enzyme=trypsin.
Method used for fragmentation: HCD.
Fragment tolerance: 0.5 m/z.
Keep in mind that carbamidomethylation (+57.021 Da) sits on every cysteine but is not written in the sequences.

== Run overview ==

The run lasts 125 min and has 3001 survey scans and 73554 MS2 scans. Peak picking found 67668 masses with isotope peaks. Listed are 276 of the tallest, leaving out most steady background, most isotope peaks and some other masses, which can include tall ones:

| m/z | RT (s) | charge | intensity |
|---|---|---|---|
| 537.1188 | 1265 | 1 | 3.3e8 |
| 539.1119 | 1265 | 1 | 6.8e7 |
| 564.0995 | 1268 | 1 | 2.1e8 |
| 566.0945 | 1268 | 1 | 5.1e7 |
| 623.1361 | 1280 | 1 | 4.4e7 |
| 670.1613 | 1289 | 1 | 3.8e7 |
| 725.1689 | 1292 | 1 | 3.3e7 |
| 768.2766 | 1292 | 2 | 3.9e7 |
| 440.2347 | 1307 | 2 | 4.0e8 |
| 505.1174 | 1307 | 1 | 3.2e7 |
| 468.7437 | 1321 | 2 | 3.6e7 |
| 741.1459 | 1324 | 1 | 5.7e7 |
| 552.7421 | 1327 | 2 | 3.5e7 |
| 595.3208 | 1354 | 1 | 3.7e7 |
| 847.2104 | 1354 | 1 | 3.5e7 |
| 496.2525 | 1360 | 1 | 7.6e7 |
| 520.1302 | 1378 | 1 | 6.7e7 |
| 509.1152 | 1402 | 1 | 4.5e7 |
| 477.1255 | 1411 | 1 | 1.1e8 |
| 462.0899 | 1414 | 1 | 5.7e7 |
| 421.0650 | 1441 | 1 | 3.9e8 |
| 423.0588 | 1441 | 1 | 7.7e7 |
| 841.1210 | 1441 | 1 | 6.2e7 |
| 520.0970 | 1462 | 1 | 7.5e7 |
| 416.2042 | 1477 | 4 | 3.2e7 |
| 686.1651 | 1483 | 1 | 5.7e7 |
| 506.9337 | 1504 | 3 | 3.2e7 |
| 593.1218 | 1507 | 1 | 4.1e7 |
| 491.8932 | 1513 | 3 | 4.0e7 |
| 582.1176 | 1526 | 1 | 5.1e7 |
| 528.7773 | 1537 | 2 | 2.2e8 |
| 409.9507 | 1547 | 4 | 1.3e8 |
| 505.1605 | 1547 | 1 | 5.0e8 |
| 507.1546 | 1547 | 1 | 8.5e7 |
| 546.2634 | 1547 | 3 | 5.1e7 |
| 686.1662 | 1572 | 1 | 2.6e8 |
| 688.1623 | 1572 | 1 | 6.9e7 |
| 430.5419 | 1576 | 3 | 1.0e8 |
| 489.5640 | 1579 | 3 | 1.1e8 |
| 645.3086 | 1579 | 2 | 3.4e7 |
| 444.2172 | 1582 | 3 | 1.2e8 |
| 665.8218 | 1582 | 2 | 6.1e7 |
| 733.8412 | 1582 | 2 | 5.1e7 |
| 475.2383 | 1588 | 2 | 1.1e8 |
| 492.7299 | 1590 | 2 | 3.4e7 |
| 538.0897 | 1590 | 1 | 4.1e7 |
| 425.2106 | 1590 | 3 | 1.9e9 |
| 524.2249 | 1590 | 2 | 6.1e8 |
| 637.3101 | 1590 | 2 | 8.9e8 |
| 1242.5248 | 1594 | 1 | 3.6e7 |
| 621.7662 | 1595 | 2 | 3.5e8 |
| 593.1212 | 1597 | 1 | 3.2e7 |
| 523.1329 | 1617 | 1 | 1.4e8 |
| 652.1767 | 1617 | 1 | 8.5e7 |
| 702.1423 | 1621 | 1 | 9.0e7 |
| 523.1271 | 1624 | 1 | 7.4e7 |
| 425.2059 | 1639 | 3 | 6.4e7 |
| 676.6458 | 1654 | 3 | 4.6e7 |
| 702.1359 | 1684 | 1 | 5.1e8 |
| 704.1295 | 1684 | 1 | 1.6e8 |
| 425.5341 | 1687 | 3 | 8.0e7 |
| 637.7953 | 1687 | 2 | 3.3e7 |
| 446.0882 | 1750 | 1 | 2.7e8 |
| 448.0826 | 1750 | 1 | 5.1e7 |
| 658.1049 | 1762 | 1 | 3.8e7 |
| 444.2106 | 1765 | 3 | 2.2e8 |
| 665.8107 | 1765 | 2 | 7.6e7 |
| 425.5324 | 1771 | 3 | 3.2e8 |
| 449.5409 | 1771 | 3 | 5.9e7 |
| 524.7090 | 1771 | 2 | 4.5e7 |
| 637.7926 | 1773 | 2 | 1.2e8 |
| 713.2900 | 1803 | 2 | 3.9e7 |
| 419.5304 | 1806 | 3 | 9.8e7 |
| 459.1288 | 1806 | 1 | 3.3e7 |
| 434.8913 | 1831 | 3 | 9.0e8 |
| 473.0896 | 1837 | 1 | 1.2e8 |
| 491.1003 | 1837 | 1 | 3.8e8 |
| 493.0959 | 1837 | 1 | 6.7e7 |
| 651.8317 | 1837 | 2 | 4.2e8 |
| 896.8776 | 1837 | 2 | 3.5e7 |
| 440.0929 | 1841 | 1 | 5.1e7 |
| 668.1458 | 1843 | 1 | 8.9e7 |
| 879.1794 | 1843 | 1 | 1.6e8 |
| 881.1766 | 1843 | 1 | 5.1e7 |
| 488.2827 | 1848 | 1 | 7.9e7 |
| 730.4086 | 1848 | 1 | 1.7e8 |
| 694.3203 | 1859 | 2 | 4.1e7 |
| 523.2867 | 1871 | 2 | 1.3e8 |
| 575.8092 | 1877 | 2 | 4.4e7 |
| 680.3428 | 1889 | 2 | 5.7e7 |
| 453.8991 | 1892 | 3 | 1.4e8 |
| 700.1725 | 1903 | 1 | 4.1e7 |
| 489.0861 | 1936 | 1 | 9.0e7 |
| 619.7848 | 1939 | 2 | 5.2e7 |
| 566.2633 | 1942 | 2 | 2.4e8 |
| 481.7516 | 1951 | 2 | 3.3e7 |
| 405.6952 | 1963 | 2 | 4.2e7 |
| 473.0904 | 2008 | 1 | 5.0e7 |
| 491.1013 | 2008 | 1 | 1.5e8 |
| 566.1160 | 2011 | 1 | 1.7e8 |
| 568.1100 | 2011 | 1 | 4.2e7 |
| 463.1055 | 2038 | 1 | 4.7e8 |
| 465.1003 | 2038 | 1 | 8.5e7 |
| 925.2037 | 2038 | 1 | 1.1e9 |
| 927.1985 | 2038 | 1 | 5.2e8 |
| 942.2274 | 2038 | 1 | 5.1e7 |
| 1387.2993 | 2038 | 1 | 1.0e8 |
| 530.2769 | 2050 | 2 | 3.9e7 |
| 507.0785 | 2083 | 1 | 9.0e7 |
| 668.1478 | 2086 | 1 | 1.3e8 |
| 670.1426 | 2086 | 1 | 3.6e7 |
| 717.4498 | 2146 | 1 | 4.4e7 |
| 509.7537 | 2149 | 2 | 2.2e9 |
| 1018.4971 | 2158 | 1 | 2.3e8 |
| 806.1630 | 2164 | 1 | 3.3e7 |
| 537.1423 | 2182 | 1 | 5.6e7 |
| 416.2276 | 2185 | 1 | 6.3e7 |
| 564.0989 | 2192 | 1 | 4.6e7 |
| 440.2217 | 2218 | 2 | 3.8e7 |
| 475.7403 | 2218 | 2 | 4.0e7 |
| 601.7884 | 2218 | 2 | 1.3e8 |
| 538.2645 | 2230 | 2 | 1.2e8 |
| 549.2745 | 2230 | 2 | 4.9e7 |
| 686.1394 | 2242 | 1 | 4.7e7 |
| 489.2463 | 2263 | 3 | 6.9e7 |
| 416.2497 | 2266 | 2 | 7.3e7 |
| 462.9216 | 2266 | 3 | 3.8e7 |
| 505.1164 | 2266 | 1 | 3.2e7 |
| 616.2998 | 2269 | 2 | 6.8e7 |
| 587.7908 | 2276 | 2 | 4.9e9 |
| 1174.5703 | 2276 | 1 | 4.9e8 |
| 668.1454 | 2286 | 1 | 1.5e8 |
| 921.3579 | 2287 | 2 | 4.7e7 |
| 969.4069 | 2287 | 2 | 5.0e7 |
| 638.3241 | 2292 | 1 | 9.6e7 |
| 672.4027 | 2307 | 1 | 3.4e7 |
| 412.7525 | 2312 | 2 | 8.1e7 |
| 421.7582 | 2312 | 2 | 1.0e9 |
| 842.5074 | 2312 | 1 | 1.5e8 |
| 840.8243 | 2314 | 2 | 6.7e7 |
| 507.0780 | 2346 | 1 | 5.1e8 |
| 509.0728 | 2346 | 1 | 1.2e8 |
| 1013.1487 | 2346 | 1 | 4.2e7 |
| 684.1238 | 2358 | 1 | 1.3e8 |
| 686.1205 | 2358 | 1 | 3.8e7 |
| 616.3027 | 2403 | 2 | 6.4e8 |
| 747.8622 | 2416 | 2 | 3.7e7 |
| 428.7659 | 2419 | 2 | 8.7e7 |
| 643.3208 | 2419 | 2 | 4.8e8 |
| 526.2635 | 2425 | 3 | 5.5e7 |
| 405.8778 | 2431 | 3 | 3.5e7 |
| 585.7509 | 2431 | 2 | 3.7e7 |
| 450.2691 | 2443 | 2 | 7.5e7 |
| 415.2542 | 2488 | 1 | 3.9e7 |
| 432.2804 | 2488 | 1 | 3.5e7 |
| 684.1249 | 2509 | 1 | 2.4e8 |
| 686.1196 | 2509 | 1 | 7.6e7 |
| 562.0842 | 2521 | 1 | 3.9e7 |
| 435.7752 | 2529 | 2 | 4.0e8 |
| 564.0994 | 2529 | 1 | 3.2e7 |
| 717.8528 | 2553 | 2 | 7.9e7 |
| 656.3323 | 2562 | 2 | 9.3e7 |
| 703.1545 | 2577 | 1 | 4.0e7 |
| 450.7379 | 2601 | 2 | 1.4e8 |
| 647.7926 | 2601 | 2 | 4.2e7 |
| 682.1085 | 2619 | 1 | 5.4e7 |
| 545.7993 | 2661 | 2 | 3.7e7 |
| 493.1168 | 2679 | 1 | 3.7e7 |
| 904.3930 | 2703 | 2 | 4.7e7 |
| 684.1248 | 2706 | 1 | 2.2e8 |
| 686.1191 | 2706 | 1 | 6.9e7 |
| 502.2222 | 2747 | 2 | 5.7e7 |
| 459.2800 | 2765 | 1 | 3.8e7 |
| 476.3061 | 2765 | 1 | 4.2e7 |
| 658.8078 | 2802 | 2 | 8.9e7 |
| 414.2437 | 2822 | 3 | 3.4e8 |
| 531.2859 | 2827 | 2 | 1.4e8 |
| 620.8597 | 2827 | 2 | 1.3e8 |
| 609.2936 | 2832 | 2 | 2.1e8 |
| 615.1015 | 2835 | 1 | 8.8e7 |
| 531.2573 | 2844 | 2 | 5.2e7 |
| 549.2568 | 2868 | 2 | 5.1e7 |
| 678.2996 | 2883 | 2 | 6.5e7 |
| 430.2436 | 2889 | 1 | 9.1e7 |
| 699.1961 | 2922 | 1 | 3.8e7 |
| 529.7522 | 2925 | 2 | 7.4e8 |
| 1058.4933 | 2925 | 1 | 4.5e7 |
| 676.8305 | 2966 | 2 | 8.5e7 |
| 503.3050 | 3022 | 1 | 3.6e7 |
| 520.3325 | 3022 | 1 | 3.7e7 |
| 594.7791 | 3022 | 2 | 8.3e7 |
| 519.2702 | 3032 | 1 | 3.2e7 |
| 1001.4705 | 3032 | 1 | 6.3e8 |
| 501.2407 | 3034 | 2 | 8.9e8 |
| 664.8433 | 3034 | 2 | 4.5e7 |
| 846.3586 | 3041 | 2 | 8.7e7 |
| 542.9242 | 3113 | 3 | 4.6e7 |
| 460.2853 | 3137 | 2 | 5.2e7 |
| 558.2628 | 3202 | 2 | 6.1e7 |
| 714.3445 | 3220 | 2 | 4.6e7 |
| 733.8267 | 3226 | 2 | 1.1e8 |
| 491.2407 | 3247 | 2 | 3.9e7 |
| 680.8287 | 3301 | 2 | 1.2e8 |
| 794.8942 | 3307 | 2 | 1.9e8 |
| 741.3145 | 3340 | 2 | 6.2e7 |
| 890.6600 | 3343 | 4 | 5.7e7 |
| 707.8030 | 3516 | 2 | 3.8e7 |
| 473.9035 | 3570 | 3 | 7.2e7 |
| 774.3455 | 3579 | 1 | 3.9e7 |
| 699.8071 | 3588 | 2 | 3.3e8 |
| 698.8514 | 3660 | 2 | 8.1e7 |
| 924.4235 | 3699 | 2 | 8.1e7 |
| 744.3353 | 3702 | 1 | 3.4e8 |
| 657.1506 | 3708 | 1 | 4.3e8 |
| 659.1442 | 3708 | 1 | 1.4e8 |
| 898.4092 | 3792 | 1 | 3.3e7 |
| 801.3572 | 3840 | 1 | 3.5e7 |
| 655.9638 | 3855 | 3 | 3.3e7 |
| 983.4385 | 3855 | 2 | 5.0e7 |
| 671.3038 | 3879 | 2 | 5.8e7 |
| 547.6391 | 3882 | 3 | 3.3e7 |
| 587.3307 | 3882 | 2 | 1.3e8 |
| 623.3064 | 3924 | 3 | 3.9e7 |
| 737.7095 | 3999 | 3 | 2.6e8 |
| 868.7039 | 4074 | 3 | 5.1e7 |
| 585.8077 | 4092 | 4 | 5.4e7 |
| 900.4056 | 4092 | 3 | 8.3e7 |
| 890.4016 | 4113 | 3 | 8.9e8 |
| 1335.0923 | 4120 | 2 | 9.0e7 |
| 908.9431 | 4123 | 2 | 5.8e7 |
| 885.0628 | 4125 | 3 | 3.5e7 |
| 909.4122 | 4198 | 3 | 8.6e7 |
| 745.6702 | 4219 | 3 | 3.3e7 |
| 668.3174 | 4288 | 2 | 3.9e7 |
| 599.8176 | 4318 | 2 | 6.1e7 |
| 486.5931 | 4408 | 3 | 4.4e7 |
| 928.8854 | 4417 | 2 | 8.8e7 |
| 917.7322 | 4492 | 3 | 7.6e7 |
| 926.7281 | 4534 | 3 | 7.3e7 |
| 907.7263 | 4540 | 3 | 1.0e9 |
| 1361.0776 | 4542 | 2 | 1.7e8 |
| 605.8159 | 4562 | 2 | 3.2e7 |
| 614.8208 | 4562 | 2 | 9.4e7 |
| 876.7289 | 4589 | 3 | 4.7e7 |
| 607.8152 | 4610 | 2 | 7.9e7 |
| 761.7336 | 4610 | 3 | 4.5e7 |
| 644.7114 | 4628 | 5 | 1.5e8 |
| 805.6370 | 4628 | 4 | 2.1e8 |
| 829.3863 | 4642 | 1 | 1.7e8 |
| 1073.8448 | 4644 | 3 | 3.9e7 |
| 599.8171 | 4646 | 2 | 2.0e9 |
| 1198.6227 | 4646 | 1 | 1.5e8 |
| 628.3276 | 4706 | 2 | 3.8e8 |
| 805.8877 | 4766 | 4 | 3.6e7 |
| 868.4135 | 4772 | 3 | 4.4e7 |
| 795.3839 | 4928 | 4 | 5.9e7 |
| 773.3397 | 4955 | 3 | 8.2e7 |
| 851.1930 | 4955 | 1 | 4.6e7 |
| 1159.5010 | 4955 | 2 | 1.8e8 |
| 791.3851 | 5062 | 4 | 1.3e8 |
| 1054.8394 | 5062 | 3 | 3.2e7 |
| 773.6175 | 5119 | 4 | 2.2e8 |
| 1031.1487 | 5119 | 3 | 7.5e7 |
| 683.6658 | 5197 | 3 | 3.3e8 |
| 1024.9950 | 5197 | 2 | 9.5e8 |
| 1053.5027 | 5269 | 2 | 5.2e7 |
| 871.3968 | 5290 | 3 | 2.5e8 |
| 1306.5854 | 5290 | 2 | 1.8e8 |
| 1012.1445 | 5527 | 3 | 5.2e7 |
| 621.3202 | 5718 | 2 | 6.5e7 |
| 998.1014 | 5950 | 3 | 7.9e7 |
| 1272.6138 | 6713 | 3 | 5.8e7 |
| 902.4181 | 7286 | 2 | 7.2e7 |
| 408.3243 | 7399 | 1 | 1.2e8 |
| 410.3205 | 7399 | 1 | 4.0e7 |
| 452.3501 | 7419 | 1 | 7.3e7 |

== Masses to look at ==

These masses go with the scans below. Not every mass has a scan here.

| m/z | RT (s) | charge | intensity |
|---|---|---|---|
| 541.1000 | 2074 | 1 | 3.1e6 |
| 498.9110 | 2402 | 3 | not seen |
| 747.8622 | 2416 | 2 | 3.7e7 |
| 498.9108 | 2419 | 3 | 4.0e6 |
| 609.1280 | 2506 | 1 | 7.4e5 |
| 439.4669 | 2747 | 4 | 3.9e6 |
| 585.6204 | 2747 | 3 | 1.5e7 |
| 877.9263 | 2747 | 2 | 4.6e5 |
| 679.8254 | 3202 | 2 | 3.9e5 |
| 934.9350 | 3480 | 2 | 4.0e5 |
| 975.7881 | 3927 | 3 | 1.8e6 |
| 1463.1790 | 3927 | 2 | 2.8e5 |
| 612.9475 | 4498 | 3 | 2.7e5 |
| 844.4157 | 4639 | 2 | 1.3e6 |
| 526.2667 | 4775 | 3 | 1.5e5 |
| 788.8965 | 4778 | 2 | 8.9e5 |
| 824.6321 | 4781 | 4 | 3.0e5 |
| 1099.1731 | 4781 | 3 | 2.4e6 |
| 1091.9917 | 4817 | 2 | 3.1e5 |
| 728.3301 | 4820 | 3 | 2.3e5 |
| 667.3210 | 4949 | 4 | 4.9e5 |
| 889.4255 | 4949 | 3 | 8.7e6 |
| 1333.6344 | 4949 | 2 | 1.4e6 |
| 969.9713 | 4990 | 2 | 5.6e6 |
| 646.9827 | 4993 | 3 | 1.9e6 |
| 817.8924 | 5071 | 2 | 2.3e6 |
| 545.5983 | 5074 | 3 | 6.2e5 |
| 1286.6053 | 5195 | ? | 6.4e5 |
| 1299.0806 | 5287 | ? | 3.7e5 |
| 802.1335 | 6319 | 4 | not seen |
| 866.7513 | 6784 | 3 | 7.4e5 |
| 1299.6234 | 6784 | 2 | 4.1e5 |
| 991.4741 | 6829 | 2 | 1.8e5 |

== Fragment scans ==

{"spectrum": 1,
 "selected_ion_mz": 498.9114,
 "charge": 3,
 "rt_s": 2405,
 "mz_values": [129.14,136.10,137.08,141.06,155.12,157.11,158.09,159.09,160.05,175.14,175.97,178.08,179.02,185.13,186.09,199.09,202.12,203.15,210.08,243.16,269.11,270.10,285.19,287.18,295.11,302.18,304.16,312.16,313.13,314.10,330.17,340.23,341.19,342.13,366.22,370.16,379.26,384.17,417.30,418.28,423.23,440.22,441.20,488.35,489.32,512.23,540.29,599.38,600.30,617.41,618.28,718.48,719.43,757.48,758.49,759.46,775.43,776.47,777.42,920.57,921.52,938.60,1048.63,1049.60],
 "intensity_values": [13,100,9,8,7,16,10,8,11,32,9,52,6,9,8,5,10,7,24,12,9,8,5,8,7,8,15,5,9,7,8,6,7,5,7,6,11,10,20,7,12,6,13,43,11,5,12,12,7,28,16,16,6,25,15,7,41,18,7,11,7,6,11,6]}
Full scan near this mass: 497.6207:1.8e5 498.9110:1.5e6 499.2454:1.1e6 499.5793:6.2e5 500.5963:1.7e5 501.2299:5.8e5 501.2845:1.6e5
Matched peaks: 136.10 immonium Y, 488.35 y4, 775.43 y7, 175.14 y1, 617.41 y5, 417.30 y3, 776.47 y7 iso1, 157.11 b2, 718.48 y6, 304.16 y2, 129.14 a2, 599.38 y5-H2O, 489.32 y4 iso1, 379.26 y7-H2O^2, 330.17 a4, 287.18 y2-NH3, 341.19 b4-NH3, 777.42 b9, 418.28 y3 iso1, 340.23 b4-H2O, 719.43 y6 iso1, 938.60 y8
Potential peptides:
1) VGSNAGAYGTEALER (0.99)

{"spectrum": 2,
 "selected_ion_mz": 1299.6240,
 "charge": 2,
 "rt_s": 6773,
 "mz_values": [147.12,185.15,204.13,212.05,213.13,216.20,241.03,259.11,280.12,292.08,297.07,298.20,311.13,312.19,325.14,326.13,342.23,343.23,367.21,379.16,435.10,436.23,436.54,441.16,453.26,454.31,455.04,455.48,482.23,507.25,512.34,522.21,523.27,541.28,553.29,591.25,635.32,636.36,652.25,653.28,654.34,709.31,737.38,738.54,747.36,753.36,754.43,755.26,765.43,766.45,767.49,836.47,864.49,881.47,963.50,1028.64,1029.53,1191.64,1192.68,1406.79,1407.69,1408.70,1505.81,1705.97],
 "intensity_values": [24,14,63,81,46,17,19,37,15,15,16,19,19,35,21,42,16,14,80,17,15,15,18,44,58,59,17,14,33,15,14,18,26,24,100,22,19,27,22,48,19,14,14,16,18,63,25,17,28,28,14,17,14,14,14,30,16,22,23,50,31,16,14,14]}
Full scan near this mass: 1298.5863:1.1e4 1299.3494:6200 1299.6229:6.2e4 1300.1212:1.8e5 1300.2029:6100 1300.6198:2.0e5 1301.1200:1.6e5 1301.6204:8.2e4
Matched peaks: 553.29 y5, 367.21 y3, 753.36 y7, 204.13 y2, 1406.79 y12, 441.16 b4, 312.19 b3, 482.23 y4, 1028.64 y9, 765.43 b7, 754.43 y7 iso1, 147.12 y1, 1192.68 b11, 1191.64 y10, 652.25 b6 or y6, 635.32 y6-NH3 or b6-NH3, 747.36 b7-H2O, 1029.53 y9 iso1, 963.50 b9-NH3, 1705.97 y15, 737.38 a7, 864.49 y8-NH3, 1505.81 y13, 881.47 y8
Potential peptides:
1) (pyro)-QAEEPNLQSLVSQYFQTVADYGK (0.98)

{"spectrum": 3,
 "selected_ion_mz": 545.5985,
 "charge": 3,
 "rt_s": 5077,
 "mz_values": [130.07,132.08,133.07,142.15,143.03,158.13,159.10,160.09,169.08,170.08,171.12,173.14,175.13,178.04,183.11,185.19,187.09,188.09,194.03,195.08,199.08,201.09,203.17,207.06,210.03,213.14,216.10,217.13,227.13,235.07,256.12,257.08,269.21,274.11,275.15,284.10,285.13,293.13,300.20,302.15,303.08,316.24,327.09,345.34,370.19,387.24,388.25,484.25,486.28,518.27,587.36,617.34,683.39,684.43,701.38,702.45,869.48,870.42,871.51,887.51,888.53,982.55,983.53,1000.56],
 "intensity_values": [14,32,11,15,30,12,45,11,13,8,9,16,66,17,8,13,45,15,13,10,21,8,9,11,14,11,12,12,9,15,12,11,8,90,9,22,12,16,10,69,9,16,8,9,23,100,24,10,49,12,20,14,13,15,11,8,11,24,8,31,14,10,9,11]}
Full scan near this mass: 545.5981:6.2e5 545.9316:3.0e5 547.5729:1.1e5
Matched peaks: 387.24 y3, 274.11 a2, 302.15 b2, 175.13 y1, 486.28 y4, 159.10 immonium W, 887.51 y8, 388.25 y3 iso1, 870.42 y8-NH3, 370.19 y3-NH3, 284.10 b2-H2O, 587.36 y5, 617.34 b5-H2O, 888.53 y8 iso1, 683.39 y6-H2O, 158.13 y1-NH3, 518.27 b4-H2O, 1000.56 y9, 701.38 y6, 871.51 y8-NH3 iso1
Potential peptides:
1) DWFSVLGENTVPDR (0.98)

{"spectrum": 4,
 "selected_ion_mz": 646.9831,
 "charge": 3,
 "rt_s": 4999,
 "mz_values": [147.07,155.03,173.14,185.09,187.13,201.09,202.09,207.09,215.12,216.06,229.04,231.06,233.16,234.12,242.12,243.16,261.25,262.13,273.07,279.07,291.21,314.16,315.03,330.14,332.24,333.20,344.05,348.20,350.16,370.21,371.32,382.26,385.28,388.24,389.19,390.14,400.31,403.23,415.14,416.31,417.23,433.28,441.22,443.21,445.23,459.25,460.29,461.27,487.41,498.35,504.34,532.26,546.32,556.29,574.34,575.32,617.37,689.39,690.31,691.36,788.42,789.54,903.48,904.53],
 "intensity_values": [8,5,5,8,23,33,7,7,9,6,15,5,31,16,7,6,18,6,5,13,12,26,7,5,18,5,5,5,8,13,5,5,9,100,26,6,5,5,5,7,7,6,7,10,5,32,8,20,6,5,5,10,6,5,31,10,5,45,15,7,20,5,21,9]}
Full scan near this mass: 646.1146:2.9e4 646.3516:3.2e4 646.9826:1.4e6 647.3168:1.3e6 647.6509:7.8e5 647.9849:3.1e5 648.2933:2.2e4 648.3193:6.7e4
Matched peaks: 388.24 y4, 689.39 y7, 459.25 y5, 233.16 a2, 574.34 y6 or b5, 389.19 y4 iso1, 314.16 b3-H2O, 903.48 y9, 788.42 y8, 461.27 b4, 261.25 b2, 332.24 b3, 690.31 y7 iso1, 370.21 y4-H2O, 291.21 y3, 443.21 b4-H2O or y9-H2O^2, 904.53 y9 iso1, 460.29 y5 iso1, 147.07 y1, 433.28 a4, 789.54 y8 iso1
Potential peptides:
1) FLAELAYDLDVDDAPGSK (0.99)

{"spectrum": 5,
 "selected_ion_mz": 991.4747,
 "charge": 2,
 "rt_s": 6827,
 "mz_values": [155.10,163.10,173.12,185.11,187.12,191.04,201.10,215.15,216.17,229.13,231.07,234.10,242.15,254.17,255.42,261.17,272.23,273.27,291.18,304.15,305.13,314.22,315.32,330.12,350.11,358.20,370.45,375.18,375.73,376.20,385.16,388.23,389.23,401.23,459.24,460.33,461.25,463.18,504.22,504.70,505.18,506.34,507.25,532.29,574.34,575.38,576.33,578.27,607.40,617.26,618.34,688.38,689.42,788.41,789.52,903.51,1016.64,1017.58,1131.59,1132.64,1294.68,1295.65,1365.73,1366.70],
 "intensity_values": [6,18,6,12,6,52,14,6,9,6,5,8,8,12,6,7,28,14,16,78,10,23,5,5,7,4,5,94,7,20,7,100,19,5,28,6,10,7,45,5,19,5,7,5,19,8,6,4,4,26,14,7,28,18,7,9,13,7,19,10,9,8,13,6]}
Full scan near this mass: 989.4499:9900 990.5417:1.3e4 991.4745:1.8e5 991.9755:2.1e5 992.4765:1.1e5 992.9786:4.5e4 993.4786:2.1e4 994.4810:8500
Compared with scan 4, this peptide measures about 43.01 Da heavier. Shared peaks include scan 4's y3, y4, y5, y7, y8 and y9. Shifted by that mass: that scan's b2 to 304.15, b3 to 375.18, b4 to 504.22.
Matched peaks: 388.23 y4, 375.18 b3, 304.15 b2, 191.04 b1, 504.22 b4, 689.42 y7, 459.24 y5, 617.26 b5, 389.23 y4 iso1, 1131.59 y11, 574.34 y6, 788.41 y8, 163.10 a1, 291.18 y3, 1365.73 y13, 1016.64 y10, 1132.64 y11 iso1, 1294.68 y12, 216.17 y2-H2O, 903.51 y9, 234.10 y2, 1295.65 y12 iso1, 575.38 y6 iso1, 789.52 y8 iso1, 1017.58 y10 iso1, 688.38 b6, 460.33 y5 iso1, 1366.70 y13 iso1, 358.20 b3-NH3
Potential peptides:
1) (carb)-FLAELAYDLDVDDAPGSK (0.90)

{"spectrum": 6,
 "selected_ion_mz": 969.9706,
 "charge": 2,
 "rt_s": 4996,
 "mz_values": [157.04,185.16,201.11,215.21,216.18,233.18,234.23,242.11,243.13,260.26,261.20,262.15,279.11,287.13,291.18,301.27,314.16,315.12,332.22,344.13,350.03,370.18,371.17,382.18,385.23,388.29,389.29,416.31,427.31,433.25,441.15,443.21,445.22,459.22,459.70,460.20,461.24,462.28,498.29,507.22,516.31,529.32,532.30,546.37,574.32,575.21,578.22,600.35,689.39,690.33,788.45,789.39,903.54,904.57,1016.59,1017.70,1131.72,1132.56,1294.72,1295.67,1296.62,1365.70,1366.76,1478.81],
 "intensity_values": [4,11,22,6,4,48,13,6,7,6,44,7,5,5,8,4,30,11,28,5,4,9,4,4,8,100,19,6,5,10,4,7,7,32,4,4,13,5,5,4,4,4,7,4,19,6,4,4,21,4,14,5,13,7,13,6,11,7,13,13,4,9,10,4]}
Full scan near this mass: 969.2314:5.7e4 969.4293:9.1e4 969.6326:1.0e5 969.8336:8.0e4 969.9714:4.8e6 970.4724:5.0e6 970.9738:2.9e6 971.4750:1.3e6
The same neutral mass as scan 4, in a different charge state and at about the same time. Shared peaks include scan 4's b3, b4, y3, y4, y5, y7, y8 and y9.
Matched peaks: 388.29 y4, 233.18 a2, 261.20 b2, 459.22 y5, 314.16 b3-H2O, 332.22 b3, 689.39 y7, 389.29 y4 iso1, 574.32 y6 or b5, 788.45 y8, 461.24 b4, 1016.59 y10, 903.54 y9, 1294.72 y12, 1295.67 y12 iso1, 234.23 y2, 1131.72 y11, 433.25 a4, 370.18 y4-H2O, 1365.70 y13 or b12, 291.18 y3, 243.13 b2-H2O, 1132.56 y11 iso1, 904.57 y9 iso1, 1017.70 y10 iso1, 462.28 b4 iso1, 789.39 y8 iso1, 1478.81 y14, 546.37 a5, 690.33 y7 iso1
Potential peptides:
1) FLAELAYDLDVDDAPGSK (0.99)

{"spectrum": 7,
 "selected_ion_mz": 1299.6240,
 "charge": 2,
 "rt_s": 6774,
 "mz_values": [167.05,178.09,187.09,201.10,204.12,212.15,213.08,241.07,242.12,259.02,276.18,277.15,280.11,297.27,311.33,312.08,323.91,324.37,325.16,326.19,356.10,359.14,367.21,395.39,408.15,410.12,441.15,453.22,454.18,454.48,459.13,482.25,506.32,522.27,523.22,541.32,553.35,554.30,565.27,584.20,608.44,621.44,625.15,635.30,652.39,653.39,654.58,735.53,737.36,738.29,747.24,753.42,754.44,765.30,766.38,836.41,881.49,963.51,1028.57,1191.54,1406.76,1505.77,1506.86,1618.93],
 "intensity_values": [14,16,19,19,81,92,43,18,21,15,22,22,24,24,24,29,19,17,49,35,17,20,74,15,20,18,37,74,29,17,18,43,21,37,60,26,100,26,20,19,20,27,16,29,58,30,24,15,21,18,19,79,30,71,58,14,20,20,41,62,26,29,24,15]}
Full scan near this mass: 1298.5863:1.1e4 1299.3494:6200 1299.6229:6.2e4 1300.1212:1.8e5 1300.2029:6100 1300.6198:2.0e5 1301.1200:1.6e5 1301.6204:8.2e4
Same precursor as scan 2 and at about the same time. Recurring here: that scan's y4, y5, y7, y8, y9, y10, y12 and y13.
Matched peaks: 553.35 y5, 204.12 y2, 753.42 y7, 367.21 y3, 765.30 b7, 1191.54 y10, 652.39 y6, 482.25 y4, 1028.57 y9, 441.15 b4, 653.39 y6 iso1, 754.44 y7 iso1, 1505.77 y13, 635.30 b6-NH3 or y6-NH3, 312.08 b3, 1406.76 y12, 554.30 y5 iso1, 1506.86 y13 iso1, 737.36 a7, 881.49 y8, 963.51 b9-NH3, 187.09 y2-NH3, 1618.93 y14
Potential peptides:
1) (pyro)-QAEEPNLQSLVSQYFQTVADYGK (0.99)

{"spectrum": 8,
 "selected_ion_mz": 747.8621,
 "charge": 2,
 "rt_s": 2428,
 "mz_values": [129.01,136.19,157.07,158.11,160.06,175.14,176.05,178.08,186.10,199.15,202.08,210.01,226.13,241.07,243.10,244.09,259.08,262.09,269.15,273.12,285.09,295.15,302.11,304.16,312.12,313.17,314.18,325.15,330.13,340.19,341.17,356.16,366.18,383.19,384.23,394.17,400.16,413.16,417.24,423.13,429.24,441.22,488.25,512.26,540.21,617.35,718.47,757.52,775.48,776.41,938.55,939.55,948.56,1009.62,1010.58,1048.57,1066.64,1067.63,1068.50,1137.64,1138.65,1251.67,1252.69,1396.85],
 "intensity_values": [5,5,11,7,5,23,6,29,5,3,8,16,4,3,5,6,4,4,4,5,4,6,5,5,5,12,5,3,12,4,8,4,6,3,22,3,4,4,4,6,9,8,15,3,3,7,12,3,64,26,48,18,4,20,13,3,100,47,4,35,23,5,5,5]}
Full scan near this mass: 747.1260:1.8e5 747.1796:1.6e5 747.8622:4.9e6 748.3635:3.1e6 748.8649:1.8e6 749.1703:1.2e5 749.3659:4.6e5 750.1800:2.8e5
Same neutral mass as scan 1, in a different charge state and at about the same time. The peaks in common include that scan's y1, y2, y3, y4, y5, y6, y7 and y8.
Matched peaks: 1066.64 y10, 775.48 y7, 938.55 y8, 1067.63 y10 iso1, 1137.64 y11, 776.41 y7 iso1, 175.14 y1, 1138.65 y11 iso1, 1009.62 y9, 939.55 y8 iso1, 488.25 y4, 1010.58 y9 iso1, 330.13 a4, 718.47 y6, 157.07 b2, 429.24 b5, 341.17 b4-NH3, 617.35 y5, 244.09 b3, 304.16 y2, 1251.67 y12, 136.19 immonium Y, 1252.69 y12 iso1, 417.24 y3, 340.19 b4-H2O, 226.13 b3-H2O, 1048.57 y10-H2O, 757.52 y7-H2O
Potential peptides:
1) VGSNAGAYGTEALER (0.99)

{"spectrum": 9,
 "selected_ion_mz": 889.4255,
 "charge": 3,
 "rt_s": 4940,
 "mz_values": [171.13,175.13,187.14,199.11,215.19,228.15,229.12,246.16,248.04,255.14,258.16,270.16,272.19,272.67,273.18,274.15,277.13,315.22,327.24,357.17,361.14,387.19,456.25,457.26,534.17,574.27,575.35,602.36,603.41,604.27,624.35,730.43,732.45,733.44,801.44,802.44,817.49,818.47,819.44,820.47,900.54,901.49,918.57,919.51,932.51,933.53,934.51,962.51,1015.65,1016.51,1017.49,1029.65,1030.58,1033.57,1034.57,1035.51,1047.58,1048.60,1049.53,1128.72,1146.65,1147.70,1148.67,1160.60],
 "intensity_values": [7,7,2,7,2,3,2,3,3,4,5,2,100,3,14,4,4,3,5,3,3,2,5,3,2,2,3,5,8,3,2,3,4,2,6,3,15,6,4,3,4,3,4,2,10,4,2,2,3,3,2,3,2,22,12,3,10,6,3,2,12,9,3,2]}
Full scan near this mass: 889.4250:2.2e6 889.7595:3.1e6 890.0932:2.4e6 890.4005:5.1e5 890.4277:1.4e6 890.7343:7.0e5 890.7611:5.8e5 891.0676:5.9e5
Matched peaks: 272.19 y2, 1033.57 y9, 817.49 y7, 1146.65 y10, 1034.57 y9 iso1, 932.51 y8, 1047.58 b9, 1147.70 y10 iso1, 603.41 b5, 175.13 y1, 1048.60 b9 iso1, 818.47 y7 iso1, 456.25 b4, 327.24 b3, 602.36 y5, 732.45 b6, 900.54 b8-H2O, 933.53 y8 iso1, 918.57 b8, 604.27 b5 iso1, 1029.65 b9-H2O, 730.43 y6, 1160.60 b10, 919.51 b8 iso1, 624.35 b11^2, 733.44 b6 iso1, 387.19 y3
Potential peptides:
1) VVQEFESVELSCIITDSQTNDPR (0.99)

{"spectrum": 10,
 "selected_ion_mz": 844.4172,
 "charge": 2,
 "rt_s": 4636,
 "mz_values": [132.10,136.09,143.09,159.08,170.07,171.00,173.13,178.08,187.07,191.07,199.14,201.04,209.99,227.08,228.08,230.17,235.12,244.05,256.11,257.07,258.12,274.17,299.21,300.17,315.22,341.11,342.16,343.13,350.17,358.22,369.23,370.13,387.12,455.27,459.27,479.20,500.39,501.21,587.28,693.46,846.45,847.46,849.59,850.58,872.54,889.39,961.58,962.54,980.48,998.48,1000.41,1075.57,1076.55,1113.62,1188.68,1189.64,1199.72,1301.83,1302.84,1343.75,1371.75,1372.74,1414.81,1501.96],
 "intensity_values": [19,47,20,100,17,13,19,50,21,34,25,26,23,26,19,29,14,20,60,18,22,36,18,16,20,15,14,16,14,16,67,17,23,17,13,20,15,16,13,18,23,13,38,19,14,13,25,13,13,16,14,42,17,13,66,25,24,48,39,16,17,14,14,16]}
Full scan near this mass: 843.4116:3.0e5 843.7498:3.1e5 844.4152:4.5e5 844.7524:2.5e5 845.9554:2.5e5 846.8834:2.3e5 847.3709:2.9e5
Matched peaks: 369.23 b3-H2O, 1188.68 y10, 256.11 b2-H2O, 1301.83 y11, 1075.57 y9, 1302.84 y11 iso1, 274.17 b2, 961.58 y8, 1189.64 y10 iso1, 846.45 y7, 132.10 y1, 299.21 y3-H2O, 1076.55 y9 iso1, 1371.75 b11, 370.13 b3-H2O iso1, 1501.96 y13, 1343.75 a11, 500.39 b4, 1372.74 b11 iso1, 1414.81 y12, 1113.62 b9, 847.46 y7 iso1, 962.54 y8 iso1
Potential peptides:
1) WSLLLNDRDEEQGI (0.99)

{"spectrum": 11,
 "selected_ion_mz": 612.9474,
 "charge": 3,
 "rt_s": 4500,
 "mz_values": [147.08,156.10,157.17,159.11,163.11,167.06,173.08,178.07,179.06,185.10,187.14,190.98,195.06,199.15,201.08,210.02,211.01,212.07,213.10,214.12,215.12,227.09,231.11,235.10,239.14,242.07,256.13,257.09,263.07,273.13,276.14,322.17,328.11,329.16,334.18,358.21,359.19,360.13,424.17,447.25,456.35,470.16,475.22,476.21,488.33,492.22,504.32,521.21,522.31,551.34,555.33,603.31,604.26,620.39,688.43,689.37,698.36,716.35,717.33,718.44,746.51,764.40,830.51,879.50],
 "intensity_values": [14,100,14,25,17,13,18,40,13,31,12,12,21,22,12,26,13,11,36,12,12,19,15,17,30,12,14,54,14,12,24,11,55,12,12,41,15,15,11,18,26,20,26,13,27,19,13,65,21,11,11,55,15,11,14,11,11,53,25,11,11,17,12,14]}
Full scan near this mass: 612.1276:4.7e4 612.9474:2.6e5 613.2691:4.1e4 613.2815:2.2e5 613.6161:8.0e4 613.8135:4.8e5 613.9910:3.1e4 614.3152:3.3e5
Matched peaks: 156.10 y1, 521.21 y4, 328.11 b3, 603.31 b5, 257.09 y2, 716.35 b6, 358.21 y3, 213.10 b2, 185.10 a2, 239.14 y2-H2O, 475.22 b4, 717.33 b6 iso1, 195.06 b2-H2O, 522.31 y4 iso1, 447.25 a4, 764.40 y7, 604.26 b5 iso1, 879.50 y8, 620.39 y5, 698.36 b6-H2O
Potential peptides:
1) DPDFQILEDGSVYTTH (0.99)

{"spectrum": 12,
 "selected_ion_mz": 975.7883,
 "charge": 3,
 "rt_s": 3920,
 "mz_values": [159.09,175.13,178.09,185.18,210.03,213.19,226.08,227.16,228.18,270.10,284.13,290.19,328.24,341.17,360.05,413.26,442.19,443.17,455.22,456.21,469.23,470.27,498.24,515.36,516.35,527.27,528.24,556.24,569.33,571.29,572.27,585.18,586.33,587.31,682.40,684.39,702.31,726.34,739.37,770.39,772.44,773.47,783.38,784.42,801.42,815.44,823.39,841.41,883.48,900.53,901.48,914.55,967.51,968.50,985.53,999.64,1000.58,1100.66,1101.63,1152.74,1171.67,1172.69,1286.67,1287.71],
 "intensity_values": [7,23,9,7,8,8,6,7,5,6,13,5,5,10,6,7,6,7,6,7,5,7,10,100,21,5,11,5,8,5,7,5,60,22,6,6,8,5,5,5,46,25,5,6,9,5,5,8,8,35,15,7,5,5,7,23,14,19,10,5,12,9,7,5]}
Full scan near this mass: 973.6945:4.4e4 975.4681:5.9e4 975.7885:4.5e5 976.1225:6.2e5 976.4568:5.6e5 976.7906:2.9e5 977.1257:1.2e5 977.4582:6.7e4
Matched peaks: 515.36 y4, 586.33 y5, 772.44 y6, 900.53 y7, 175.13 y1, 999.64 y8, 587.31 y5 iso1, 516.35 y4 iso1, 1100.66 y9, 901.48 y7 iso1, 1000.58 y8 iso1, 1171.67 y10, 1101.63 y9 iso1, 498.24 y4-NH3, 1172.69 y10 iso1, 801.42 b7 or y14^2, 883.48 y7-NH3, 213.19 b2, 569.33 y5-NH3, 443.17 b4, 159.09 immonium W, 914.55 b8, 572.27 b5, 185.18 a2, 985.53 b9, 1286.67 y11, 784.42 b7-NH3, 1287.71 y11 iso1, 290.19 y2, 967.51 b9-H2O, 783.38 b7-H2O, 328.24 b3
Potential peptides:
1) VLDDETQLAGGAGPEGEDATVQWAPQDR (0.99)

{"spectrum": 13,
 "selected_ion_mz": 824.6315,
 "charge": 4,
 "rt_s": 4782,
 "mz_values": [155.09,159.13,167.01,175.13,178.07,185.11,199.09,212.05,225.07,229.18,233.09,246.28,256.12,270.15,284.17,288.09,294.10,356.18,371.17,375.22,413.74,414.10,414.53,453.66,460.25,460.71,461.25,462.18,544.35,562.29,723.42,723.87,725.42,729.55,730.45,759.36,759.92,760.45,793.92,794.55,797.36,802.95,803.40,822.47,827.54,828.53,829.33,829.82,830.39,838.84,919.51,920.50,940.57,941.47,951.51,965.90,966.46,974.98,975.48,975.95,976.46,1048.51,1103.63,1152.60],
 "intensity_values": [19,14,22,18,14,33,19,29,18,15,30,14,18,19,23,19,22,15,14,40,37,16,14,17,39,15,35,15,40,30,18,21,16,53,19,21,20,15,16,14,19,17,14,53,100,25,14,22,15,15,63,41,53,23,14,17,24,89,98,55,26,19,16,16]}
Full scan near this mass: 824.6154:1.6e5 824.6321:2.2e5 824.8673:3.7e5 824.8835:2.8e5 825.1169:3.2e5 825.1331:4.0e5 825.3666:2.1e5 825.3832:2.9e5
Matched peaks: 974.98 b18^2, 729.55 y7, 940.57 y9, 544.35 y5, 413.74 y8^2, 941.47 y9 iso1, 759.36 b13^2 or a7, 199.09 b2-H2O, 270.15 b3-H2O or y2-H2O, 288.09 b3 or y2, 730.45 y7 iso1, 1048.51 b19^2, 175.13 y1, 802.95 b14^2, 1152.60 b10, 1103.63 y10, 838.84 b15^2, 159.13 immonium W, 371.17 b4-H2O
Potential peptides:
1) (ac)-SSATDPWHLDHLDSASADFPYNPGQGQAIR (0.85)
2) something else (0.15)

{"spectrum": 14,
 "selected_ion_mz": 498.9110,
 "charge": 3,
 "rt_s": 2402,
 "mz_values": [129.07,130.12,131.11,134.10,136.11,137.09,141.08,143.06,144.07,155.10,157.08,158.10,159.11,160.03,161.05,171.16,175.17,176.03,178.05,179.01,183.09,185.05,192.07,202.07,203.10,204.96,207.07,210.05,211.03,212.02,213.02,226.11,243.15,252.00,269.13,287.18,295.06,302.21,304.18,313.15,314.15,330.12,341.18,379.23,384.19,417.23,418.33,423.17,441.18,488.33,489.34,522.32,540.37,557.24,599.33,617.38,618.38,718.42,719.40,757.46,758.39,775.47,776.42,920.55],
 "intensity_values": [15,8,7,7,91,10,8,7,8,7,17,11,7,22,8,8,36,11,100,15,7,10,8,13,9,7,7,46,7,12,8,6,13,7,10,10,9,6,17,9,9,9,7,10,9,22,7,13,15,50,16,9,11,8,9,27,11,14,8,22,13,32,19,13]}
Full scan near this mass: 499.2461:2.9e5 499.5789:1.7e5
Same precursor as scan 1 and at about the same time. Recurring here: scan 1's y1, y2, y3, y4, y5, y6 and y7.
Matched peaks: 136.11 immonium Y, 488.33 y4, 175.17 y1, 775.47 y7, 617.38 y5, 757.46 y7-H2O, 417.23 y3, 776.42 y7 iso1, 304.18 y2, 157.08 b2 or y1-H2O, 489.34 y4 iso1, 129.07 a2, 718.42 y6, 758.39 y7-H2O iso1, 618.38 y5 iso1, 287.18 y2-NH3, 599.33 y5-H2O, 557.24 b7, 418.33 y3 iso1, 341.18 b4-NH3, 226.11 b3-H2O
Potential peptides:
1) VGSNAGAYGTEALER (0.99)

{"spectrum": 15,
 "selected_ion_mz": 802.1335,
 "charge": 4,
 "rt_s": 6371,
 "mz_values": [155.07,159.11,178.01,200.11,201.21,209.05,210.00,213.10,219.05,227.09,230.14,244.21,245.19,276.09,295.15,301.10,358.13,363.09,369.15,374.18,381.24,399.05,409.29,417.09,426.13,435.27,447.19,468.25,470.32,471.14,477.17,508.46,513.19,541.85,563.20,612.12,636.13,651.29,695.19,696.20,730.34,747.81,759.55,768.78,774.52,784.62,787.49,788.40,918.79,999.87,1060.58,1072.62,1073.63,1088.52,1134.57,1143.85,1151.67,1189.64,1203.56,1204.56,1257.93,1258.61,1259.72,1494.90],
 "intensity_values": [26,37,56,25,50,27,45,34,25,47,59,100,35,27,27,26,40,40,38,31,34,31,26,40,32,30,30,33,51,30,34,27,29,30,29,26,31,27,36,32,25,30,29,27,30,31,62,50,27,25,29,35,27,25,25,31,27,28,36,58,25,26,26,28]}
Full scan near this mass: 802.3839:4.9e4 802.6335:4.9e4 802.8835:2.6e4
Matched peaks: 230.14 a3, 1060.58 b19^2, 1189.64 a11, 155.07 y2-H2O
Potential peptides:
1) GLSDRVNMRTSSSIQNEDEATSMELIAPGP (0.60)
2) something else (0.40)

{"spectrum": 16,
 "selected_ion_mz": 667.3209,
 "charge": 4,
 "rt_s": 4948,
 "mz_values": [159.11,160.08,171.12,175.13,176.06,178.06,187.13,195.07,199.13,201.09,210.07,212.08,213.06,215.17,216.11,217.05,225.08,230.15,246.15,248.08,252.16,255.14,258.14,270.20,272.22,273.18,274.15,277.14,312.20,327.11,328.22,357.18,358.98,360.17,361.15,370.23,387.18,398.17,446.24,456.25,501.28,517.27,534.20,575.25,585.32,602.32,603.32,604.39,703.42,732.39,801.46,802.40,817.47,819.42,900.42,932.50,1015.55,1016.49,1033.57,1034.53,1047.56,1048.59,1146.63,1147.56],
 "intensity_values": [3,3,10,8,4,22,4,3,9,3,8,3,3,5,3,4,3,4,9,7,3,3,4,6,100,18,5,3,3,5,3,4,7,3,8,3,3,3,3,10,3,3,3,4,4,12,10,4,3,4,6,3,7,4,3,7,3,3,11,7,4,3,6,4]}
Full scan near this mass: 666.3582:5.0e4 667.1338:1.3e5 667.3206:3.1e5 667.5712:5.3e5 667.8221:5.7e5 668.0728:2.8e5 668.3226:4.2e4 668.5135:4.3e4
Same neutral mass as scan 9, at another charge and at about the same time. Recurring here: that scan's b9, y1, y2, y3, y5, y8, y9 and y10.
Matched peaks: 272.22 y2, 602.32 y5, 1033.57 y9, 171.12 a2, 456.25 b4, 199.13 b2, 175.13 y1, 932.50 y8, 1034.53 y9 iso1, 1146.63 y10, 1147.56 y10 iso1, 1047.56 b9, 732.39 b6, 819.42 b7, 255.14 y2-NH3, 387.18 y3, 1048.59 b9 iso1, 501.28 y4, 370.23 y3-NH3, 1016.49 y9-NH3, 1015.55 y9-H2O, 517.27 y9^2
Potential peptides:
1) VVQEFESVELSCIITDSQTNDPR (0.99)

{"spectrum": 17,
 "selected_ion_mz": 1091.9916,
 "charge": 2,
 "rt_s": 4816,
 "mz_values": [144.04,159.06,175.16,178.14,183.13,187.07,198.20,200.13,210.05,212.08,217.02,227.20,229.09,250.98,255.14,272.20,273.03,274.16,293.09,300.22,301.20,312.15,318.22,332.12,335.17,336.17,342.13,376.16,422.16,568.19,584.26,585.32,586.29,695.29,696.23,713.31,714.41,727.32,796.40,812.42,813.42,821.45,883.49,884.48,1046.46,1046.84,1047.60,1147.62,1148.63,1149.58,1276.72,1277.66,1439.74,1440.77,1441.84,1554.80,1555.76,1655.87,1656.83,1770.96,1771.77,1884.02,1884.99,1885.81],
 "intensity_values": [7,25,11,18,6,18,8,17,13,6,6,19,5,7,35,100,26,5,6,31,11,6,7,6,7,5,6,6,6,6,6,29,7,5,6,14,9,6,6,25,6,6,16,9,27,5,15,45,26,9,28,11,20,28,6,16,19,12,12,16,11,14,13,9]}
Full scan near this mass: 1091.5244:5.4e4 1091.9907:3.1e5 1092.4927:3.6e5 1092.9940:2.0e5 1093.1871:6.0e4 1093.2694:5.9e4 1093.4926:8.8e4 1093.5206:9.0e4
Matched peaks: 272.20 a2, 1147.62 y9, 300.22 b2, 585.32 y4, 1276.72 y10, 1046.46 y8, 1148.63 y9 iso1, 812.42 y6, 1439.74 y11, 1770.96 y14, 1554.80 y12, 883.49 y7, 713.31 y5, 1884.02 y15, 1884.99 y15 iso1, 1656.83 y13 iso1, 1655.87 y13, 1771.77 y14 iso1, 175.16 y1, 1277.66 y10 iso1, 884.48 y7 iso1, 586.29 y4 iso1, 335.17 y2, 318.22 y2-NH3, 422.16 y3, 813.42 y6 iso1, 696.23 y5-NH3, 568.19 y4-NH3, 695.29 y5-H2O
Potential peptides:
1) WIIDTDYETYAVQYSCR (0.99)

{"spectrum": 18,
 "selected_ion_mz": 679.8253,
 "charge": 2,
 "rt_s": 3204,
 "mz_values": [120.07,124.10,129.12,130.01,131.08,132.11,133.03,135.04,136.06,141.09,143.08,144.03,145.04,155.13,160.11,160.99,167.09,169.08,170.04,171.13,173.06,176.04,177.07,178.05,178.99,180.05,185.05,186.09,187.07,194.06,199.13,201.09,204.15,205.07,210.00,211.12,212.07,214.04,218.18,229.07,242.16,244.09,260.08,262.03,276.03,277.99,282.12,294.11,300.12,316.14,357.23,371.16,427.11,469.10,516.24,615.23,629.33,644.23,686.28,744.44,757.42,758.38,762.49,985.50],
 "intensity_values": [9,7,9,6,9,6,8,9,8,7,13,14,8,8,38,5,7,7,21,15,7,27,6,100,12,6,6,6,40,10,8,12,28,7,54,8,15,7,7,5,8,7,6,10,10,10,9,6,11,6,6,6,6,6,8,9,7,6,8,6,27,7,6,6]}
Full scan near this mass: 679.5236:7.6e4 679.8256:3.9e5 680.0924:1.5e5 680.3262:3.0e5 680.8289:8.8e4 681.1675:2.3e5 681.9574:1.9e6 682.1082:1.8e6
Matched peaks: 187.07 y2-NH3, 204.15 y2, 757.42 b7, 242.16 b2, 686.28 b6, 214.04 a2, 758.38 b7 iso1, 186.09 y2-H2O
Potential peptides:
1) LQDAEEAVEAVNA (0.80)
2) something else (0.20)

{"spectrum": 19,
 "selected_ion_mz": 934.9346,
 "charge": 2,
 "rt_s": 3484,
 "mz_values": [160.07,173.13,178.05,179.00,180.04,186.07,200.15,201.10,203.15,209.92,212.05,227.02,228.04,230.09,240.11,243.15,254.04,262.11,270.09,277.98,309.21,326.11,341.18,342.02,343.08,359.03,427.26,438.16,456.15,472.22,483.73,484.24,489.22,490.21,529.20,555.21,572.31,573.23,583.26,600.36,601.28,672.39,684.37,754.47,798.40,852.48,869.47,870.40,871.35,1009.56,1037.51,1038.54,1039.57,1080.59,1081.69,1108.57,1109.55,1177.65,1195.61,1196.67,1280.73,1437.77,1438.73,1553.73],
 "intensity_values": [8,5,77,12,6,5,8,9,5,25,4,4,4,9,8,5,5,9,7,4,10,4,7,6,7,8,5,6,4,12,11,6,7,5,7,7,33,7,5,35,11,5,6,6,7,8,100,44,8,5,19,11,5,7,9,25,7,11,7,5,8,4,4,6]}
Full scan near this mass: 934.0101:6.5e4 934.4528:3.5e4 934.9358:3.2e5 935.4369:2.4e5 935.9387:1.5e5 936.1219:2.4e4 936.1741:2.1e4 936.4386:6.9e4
Matched peaks: 869.47 b9, 870.40 b9 iso1, 600.36 b6, 572.31 a6, 1108.57 b12, 1037.51 b11, 472.22 b4, 1177.65 b13-H2O, 483.73 b10^2, 601.28 b6 iso1, 1038.54 b11 iso1, 852.48 b9-NH3, 1280.73 a14, 529.20 b5, 1109.55 b12 iso1, 1080.59 a12, 1195.61 b13, 754.47 b8, 1009.56 a11, 1196.67 b13 iso1, 203.15 y2, 583.26 b6-NH3, 1437.77 b15, 1438.73 b15 iso1, 326.11 b3-NH3
Potential peptides:
1) RGEEGAPGDPAASLEDNLA (0.99)

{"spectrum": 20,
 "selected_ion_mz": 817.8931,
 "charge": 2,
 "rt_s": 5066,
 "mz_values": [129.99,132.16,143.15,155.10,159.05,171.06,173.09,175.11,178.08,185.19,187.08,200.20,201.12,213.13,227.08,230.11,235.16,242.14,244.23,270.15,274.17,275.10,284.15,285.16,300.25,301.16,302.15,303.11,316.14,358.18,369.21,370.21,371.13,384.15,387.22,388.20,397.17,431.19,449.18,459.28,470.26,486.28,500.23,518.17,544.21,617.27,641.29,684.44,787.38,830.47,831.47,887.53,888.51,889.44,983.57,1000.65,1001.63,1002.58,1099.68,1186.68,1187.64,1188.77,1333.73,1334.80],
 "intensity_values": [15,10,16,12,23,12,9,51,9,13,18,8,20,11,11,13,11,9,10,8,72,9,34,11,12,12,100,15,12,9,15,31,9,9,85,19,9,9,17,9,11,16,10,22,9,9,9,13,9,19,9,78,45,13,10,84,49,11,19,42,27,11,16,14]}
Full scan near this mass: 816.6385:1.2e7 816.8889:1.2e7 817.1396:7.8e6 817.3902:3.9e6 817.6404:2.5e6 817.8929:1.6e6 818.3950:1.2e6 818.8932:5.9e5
The same neutral mass as scan 3, at another charge and at about the same time. The peaks in common include scan 3's b2, y1, y3, y4, y8 and y9.
Matched peaks: 302.15 b2, 387.22 y3, 1000.65 y9, 887.53 y8, 274.17 a2, 175.11 y1, 1001.63 y9 iso1, 888.51 y8 iso1, 1186.68 y11, 284.15 b2-H2O, 370.21 y3-NH3, 1187.64 y11 iso1, 159.05 immonium W, 518.17 b4-H2O, 830.47 y7, 1099.68 y10, 388.20 y3 iso1, 449.18 b3, 1333.73 y12, 486.28 y4, 369.21 y3-H2O, 1334.80 y12 iso1, 684.44 y6-NH3, 983.57 y9-NH3, 787.38 b7-H2O, 617.27 b5-H2O, 431.19 b3-H2O, 371.13 y3-NH3 iso1, 831.47 y7 iso1
Potential peptides:
1) DWFSVLGENTVPDR (0.99)

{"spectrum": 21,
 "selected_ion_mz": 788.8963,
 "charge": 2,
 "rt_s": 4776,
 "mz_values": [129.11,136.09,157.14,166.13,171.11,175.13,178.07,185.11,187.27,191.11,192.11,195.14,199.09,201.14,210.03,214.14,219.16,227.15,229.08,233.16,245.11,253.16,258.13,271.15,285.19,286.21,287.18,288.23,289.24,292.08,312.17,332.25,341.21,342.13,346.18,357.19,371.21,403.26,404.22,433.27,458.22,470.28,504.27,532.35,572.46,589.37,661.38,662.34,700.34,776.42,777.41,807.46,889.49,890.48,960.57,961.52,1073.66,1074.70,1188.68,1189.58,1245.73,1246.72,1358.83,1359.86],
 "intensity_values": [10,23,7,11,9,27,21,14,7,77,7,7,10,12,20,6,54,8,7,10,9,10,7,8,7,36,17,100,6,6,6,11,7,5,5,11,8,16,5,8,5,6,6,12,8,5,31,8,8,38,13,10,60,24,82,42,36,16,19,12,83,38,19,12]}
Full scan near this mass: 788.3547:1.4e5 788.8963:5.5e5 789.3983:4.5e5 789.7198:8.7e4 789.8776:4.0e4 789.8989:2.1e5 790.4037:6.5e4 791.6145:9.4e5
Matched peaks: 288.23 y2, 1245.73 y11, 960.57 y8, 191.11 a2, 889.49 y7, 219.16 b2, 961.52 y8 iso1, 776.42 y6, 1246.72 y11 iso1, 1073.66 y9, 661.38 y5, 175.13 y1, 890.48 y7 iso1, 1358.83 y12, 1188.68 y10, 403.26 y3, 1074.70 y9 iso1, 777.41 y6 iso1, 201.14 b2-H2O, 1189.58 y10 iso1, 532.35 y4, 1359.86 y12 iso1, 332.25 b3, 271.15 y2-NH3, 371.21 b4-H2O, 662.34 y5 iso1, 157.14 y1-H2O, 504.27 b5, 589.37 a6, 404.22 y3 iso1
Potential peptides:
1) AFLGDIALDEEDLR (0.99)

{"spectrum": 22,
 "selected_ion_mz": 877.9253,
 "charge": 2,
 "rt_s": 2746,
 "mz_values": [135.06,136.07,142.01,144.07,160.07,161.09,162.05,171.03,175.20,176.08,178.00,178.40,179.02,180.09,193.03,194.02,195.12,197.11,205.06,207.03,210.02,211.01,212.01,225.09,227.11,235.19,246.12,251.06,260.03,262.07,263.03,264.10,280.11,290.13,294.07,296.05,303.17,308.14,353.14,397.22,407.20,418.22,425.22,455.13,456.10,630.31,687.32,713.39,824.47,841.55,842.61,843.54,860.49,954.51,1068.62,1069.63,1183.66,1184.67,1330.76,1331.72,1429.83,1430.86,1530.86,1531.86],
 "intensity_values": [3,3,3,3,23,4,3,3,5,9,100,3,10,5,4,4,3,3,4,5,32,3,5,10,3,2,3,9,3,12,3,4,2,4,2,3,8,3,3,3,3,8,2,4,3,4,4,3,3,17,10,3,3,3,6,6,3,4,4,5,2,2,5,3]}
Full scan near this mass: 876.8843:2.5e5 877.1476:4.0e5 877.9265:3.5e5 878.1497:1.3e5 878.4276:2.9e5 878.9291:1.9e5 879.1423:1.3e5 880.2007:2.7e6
Matched peaks: 841.55 y7, 225.09 b2, 842.61 y7 iso1, 418.22 y3, 303.17 y2, 1068.62 y9, 207.03 b2-H2O, 1530.86 y13, 687.32 b6, 1330.76 y11, 630.31 y5, 1531.86 y13 iso1, 954.51 y8, 397.22 a4, 1183.66 y10, 308.14 b3-H2O, 197.11 a2, 824.47 y7-NH3, 407.20 b4-H2O, 425.22 b4, 1429.83 y12, 1430.86 y12 iso1
Potential peptides:
1) HSTVFDNLPNPDDRK (0.99)

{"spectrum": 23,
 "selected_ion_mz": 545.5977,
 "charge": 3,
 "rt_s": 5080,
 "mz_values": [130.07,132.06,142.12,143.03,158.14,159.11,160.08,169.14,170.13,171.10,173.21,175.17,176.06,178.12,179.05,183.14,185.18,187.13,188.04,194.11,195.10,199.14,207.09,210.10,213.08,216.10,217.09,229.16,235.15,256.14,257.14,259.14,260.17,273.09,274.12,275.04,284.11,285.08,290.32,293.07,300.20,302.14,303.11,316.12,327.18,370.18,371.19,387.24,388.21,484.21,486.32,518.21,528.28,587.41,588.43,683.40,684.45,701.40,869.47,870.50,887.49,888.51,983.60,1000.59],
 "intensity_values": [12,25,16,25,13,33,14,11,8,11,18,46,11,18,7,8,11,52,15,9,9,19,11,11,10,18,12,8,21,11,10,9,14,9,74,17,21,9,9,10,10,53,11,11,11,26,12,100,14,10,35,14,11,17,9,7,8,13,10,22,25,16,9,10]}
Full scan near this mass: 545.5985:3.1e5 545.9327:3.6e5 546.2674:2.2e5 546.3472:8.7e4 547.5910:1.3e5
The same neutral mass as scan 20, in a different charge state and at about the same time. The peaks in common include that scan's b2, y1, y3, y4, y8 and y9.
Matched peaks: 387.24 y3, 274.12 a2, 302.14 b2, 175.17 y1, 486.32 y4, 159.11 immonium W, 370.18 y3-NH3, 887.49 y8, 284.11 b2-H2O, 587.41 y5, 888.51 y8 iso1, 388.21 y3 iso1, 518.21 b4-H2O, 701.40 y6, 158.14 y1-NH3, 1000.59 y9, 194.11 y3^2, 290.32 y2, 683.40 y6-H2O
Potential peptides:
1) DWFSVLGENTVPDR (0.98)

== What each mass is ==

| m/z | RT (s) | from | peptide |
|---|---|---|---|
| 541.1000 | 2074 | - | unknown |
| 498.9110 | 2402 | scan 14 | VGSNAGAYGTEALER |
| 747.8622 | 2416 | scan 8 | VGSNAGAYGTEALER |
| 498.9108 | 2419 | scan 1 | VGSNAGAYGTEALER |
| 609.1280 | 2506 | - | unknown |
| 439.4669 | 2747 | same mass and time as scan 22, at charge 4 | HSTVFDNLPNPDDRK |
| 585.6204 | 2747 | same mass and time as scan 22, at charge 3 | HSTVFDNLPNPDDRK |
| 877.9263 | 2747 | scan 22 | HSTVFDNLPNPDDRK |
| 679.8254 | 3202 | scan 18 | LQDAEEAVEAVNA (uncertain) |
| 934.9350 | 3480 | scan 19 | RGEEGAPGDPAASLEDNLA |
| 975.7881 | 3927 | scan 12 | VLDDETQLAGGAGPEGEDATVQWAPQDR |
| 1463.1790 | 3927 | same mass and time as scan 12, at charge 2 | VLDDETQLAGGAGPEGEDATVQWAPQDR |
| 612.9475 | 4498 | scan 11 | DPDFQILEDGSVYTTH |
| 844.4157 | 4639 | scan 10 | WSLLLNDRDEEQGI |
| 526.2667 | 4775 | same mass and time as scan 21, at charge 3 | AFLGDIALDEEDLR |
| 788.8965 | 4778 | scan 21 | AFLGDIALDEEDLR |
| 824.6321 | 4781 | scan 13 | (ac)-SSATDPWHLDHLDSASADFPYNPGQGQAIR |
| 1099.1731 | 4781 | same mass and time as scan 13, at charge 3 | (ac)-SSATDPWHLDHLDSASADFPYNPGQGQAIR |
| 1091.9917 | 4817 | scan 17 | WIIDTDYETYAVQYSCR |
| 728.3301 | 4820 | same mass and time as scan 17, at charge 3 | WIIDTDYETYAVQYSCR |
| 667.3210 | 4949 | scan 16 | VVQEFESVELSCIITDSQTNDPR |
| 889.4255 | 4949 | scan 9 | VVQEFESVELSCIITDSQTNDPR |
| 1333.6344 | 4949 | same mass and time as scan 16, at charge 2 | VVQEFESVELSCIITDSQTNDPR |
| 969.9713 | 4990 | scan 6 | FLAELAYDLDVDDAPGSK |
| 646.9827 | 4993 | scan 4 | FLAELAYDLDVDDAPGSK |
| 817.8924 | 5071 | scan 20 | DWFSVLGENTVPDR |
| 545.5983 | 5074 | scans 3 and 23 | DWFSVLGENTVPDR |
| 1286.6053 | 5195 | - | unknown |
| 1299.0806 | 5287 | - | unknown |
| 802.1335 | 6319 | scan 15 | GLSDRVNMRTSSSIQNEDEATSMELIAPGP (uncertain) |
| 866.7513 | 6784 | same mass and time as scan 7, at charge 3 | (pyro)-QAEEPNLQSLVSQYFQTVADYGK |
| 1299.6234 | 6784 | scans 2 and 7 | (pyro)-QAEEPNLQSLVSQYFQTVADYGK |
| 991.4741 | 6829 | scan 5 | (carb)-FLAELAYDLDVDDAPGSK |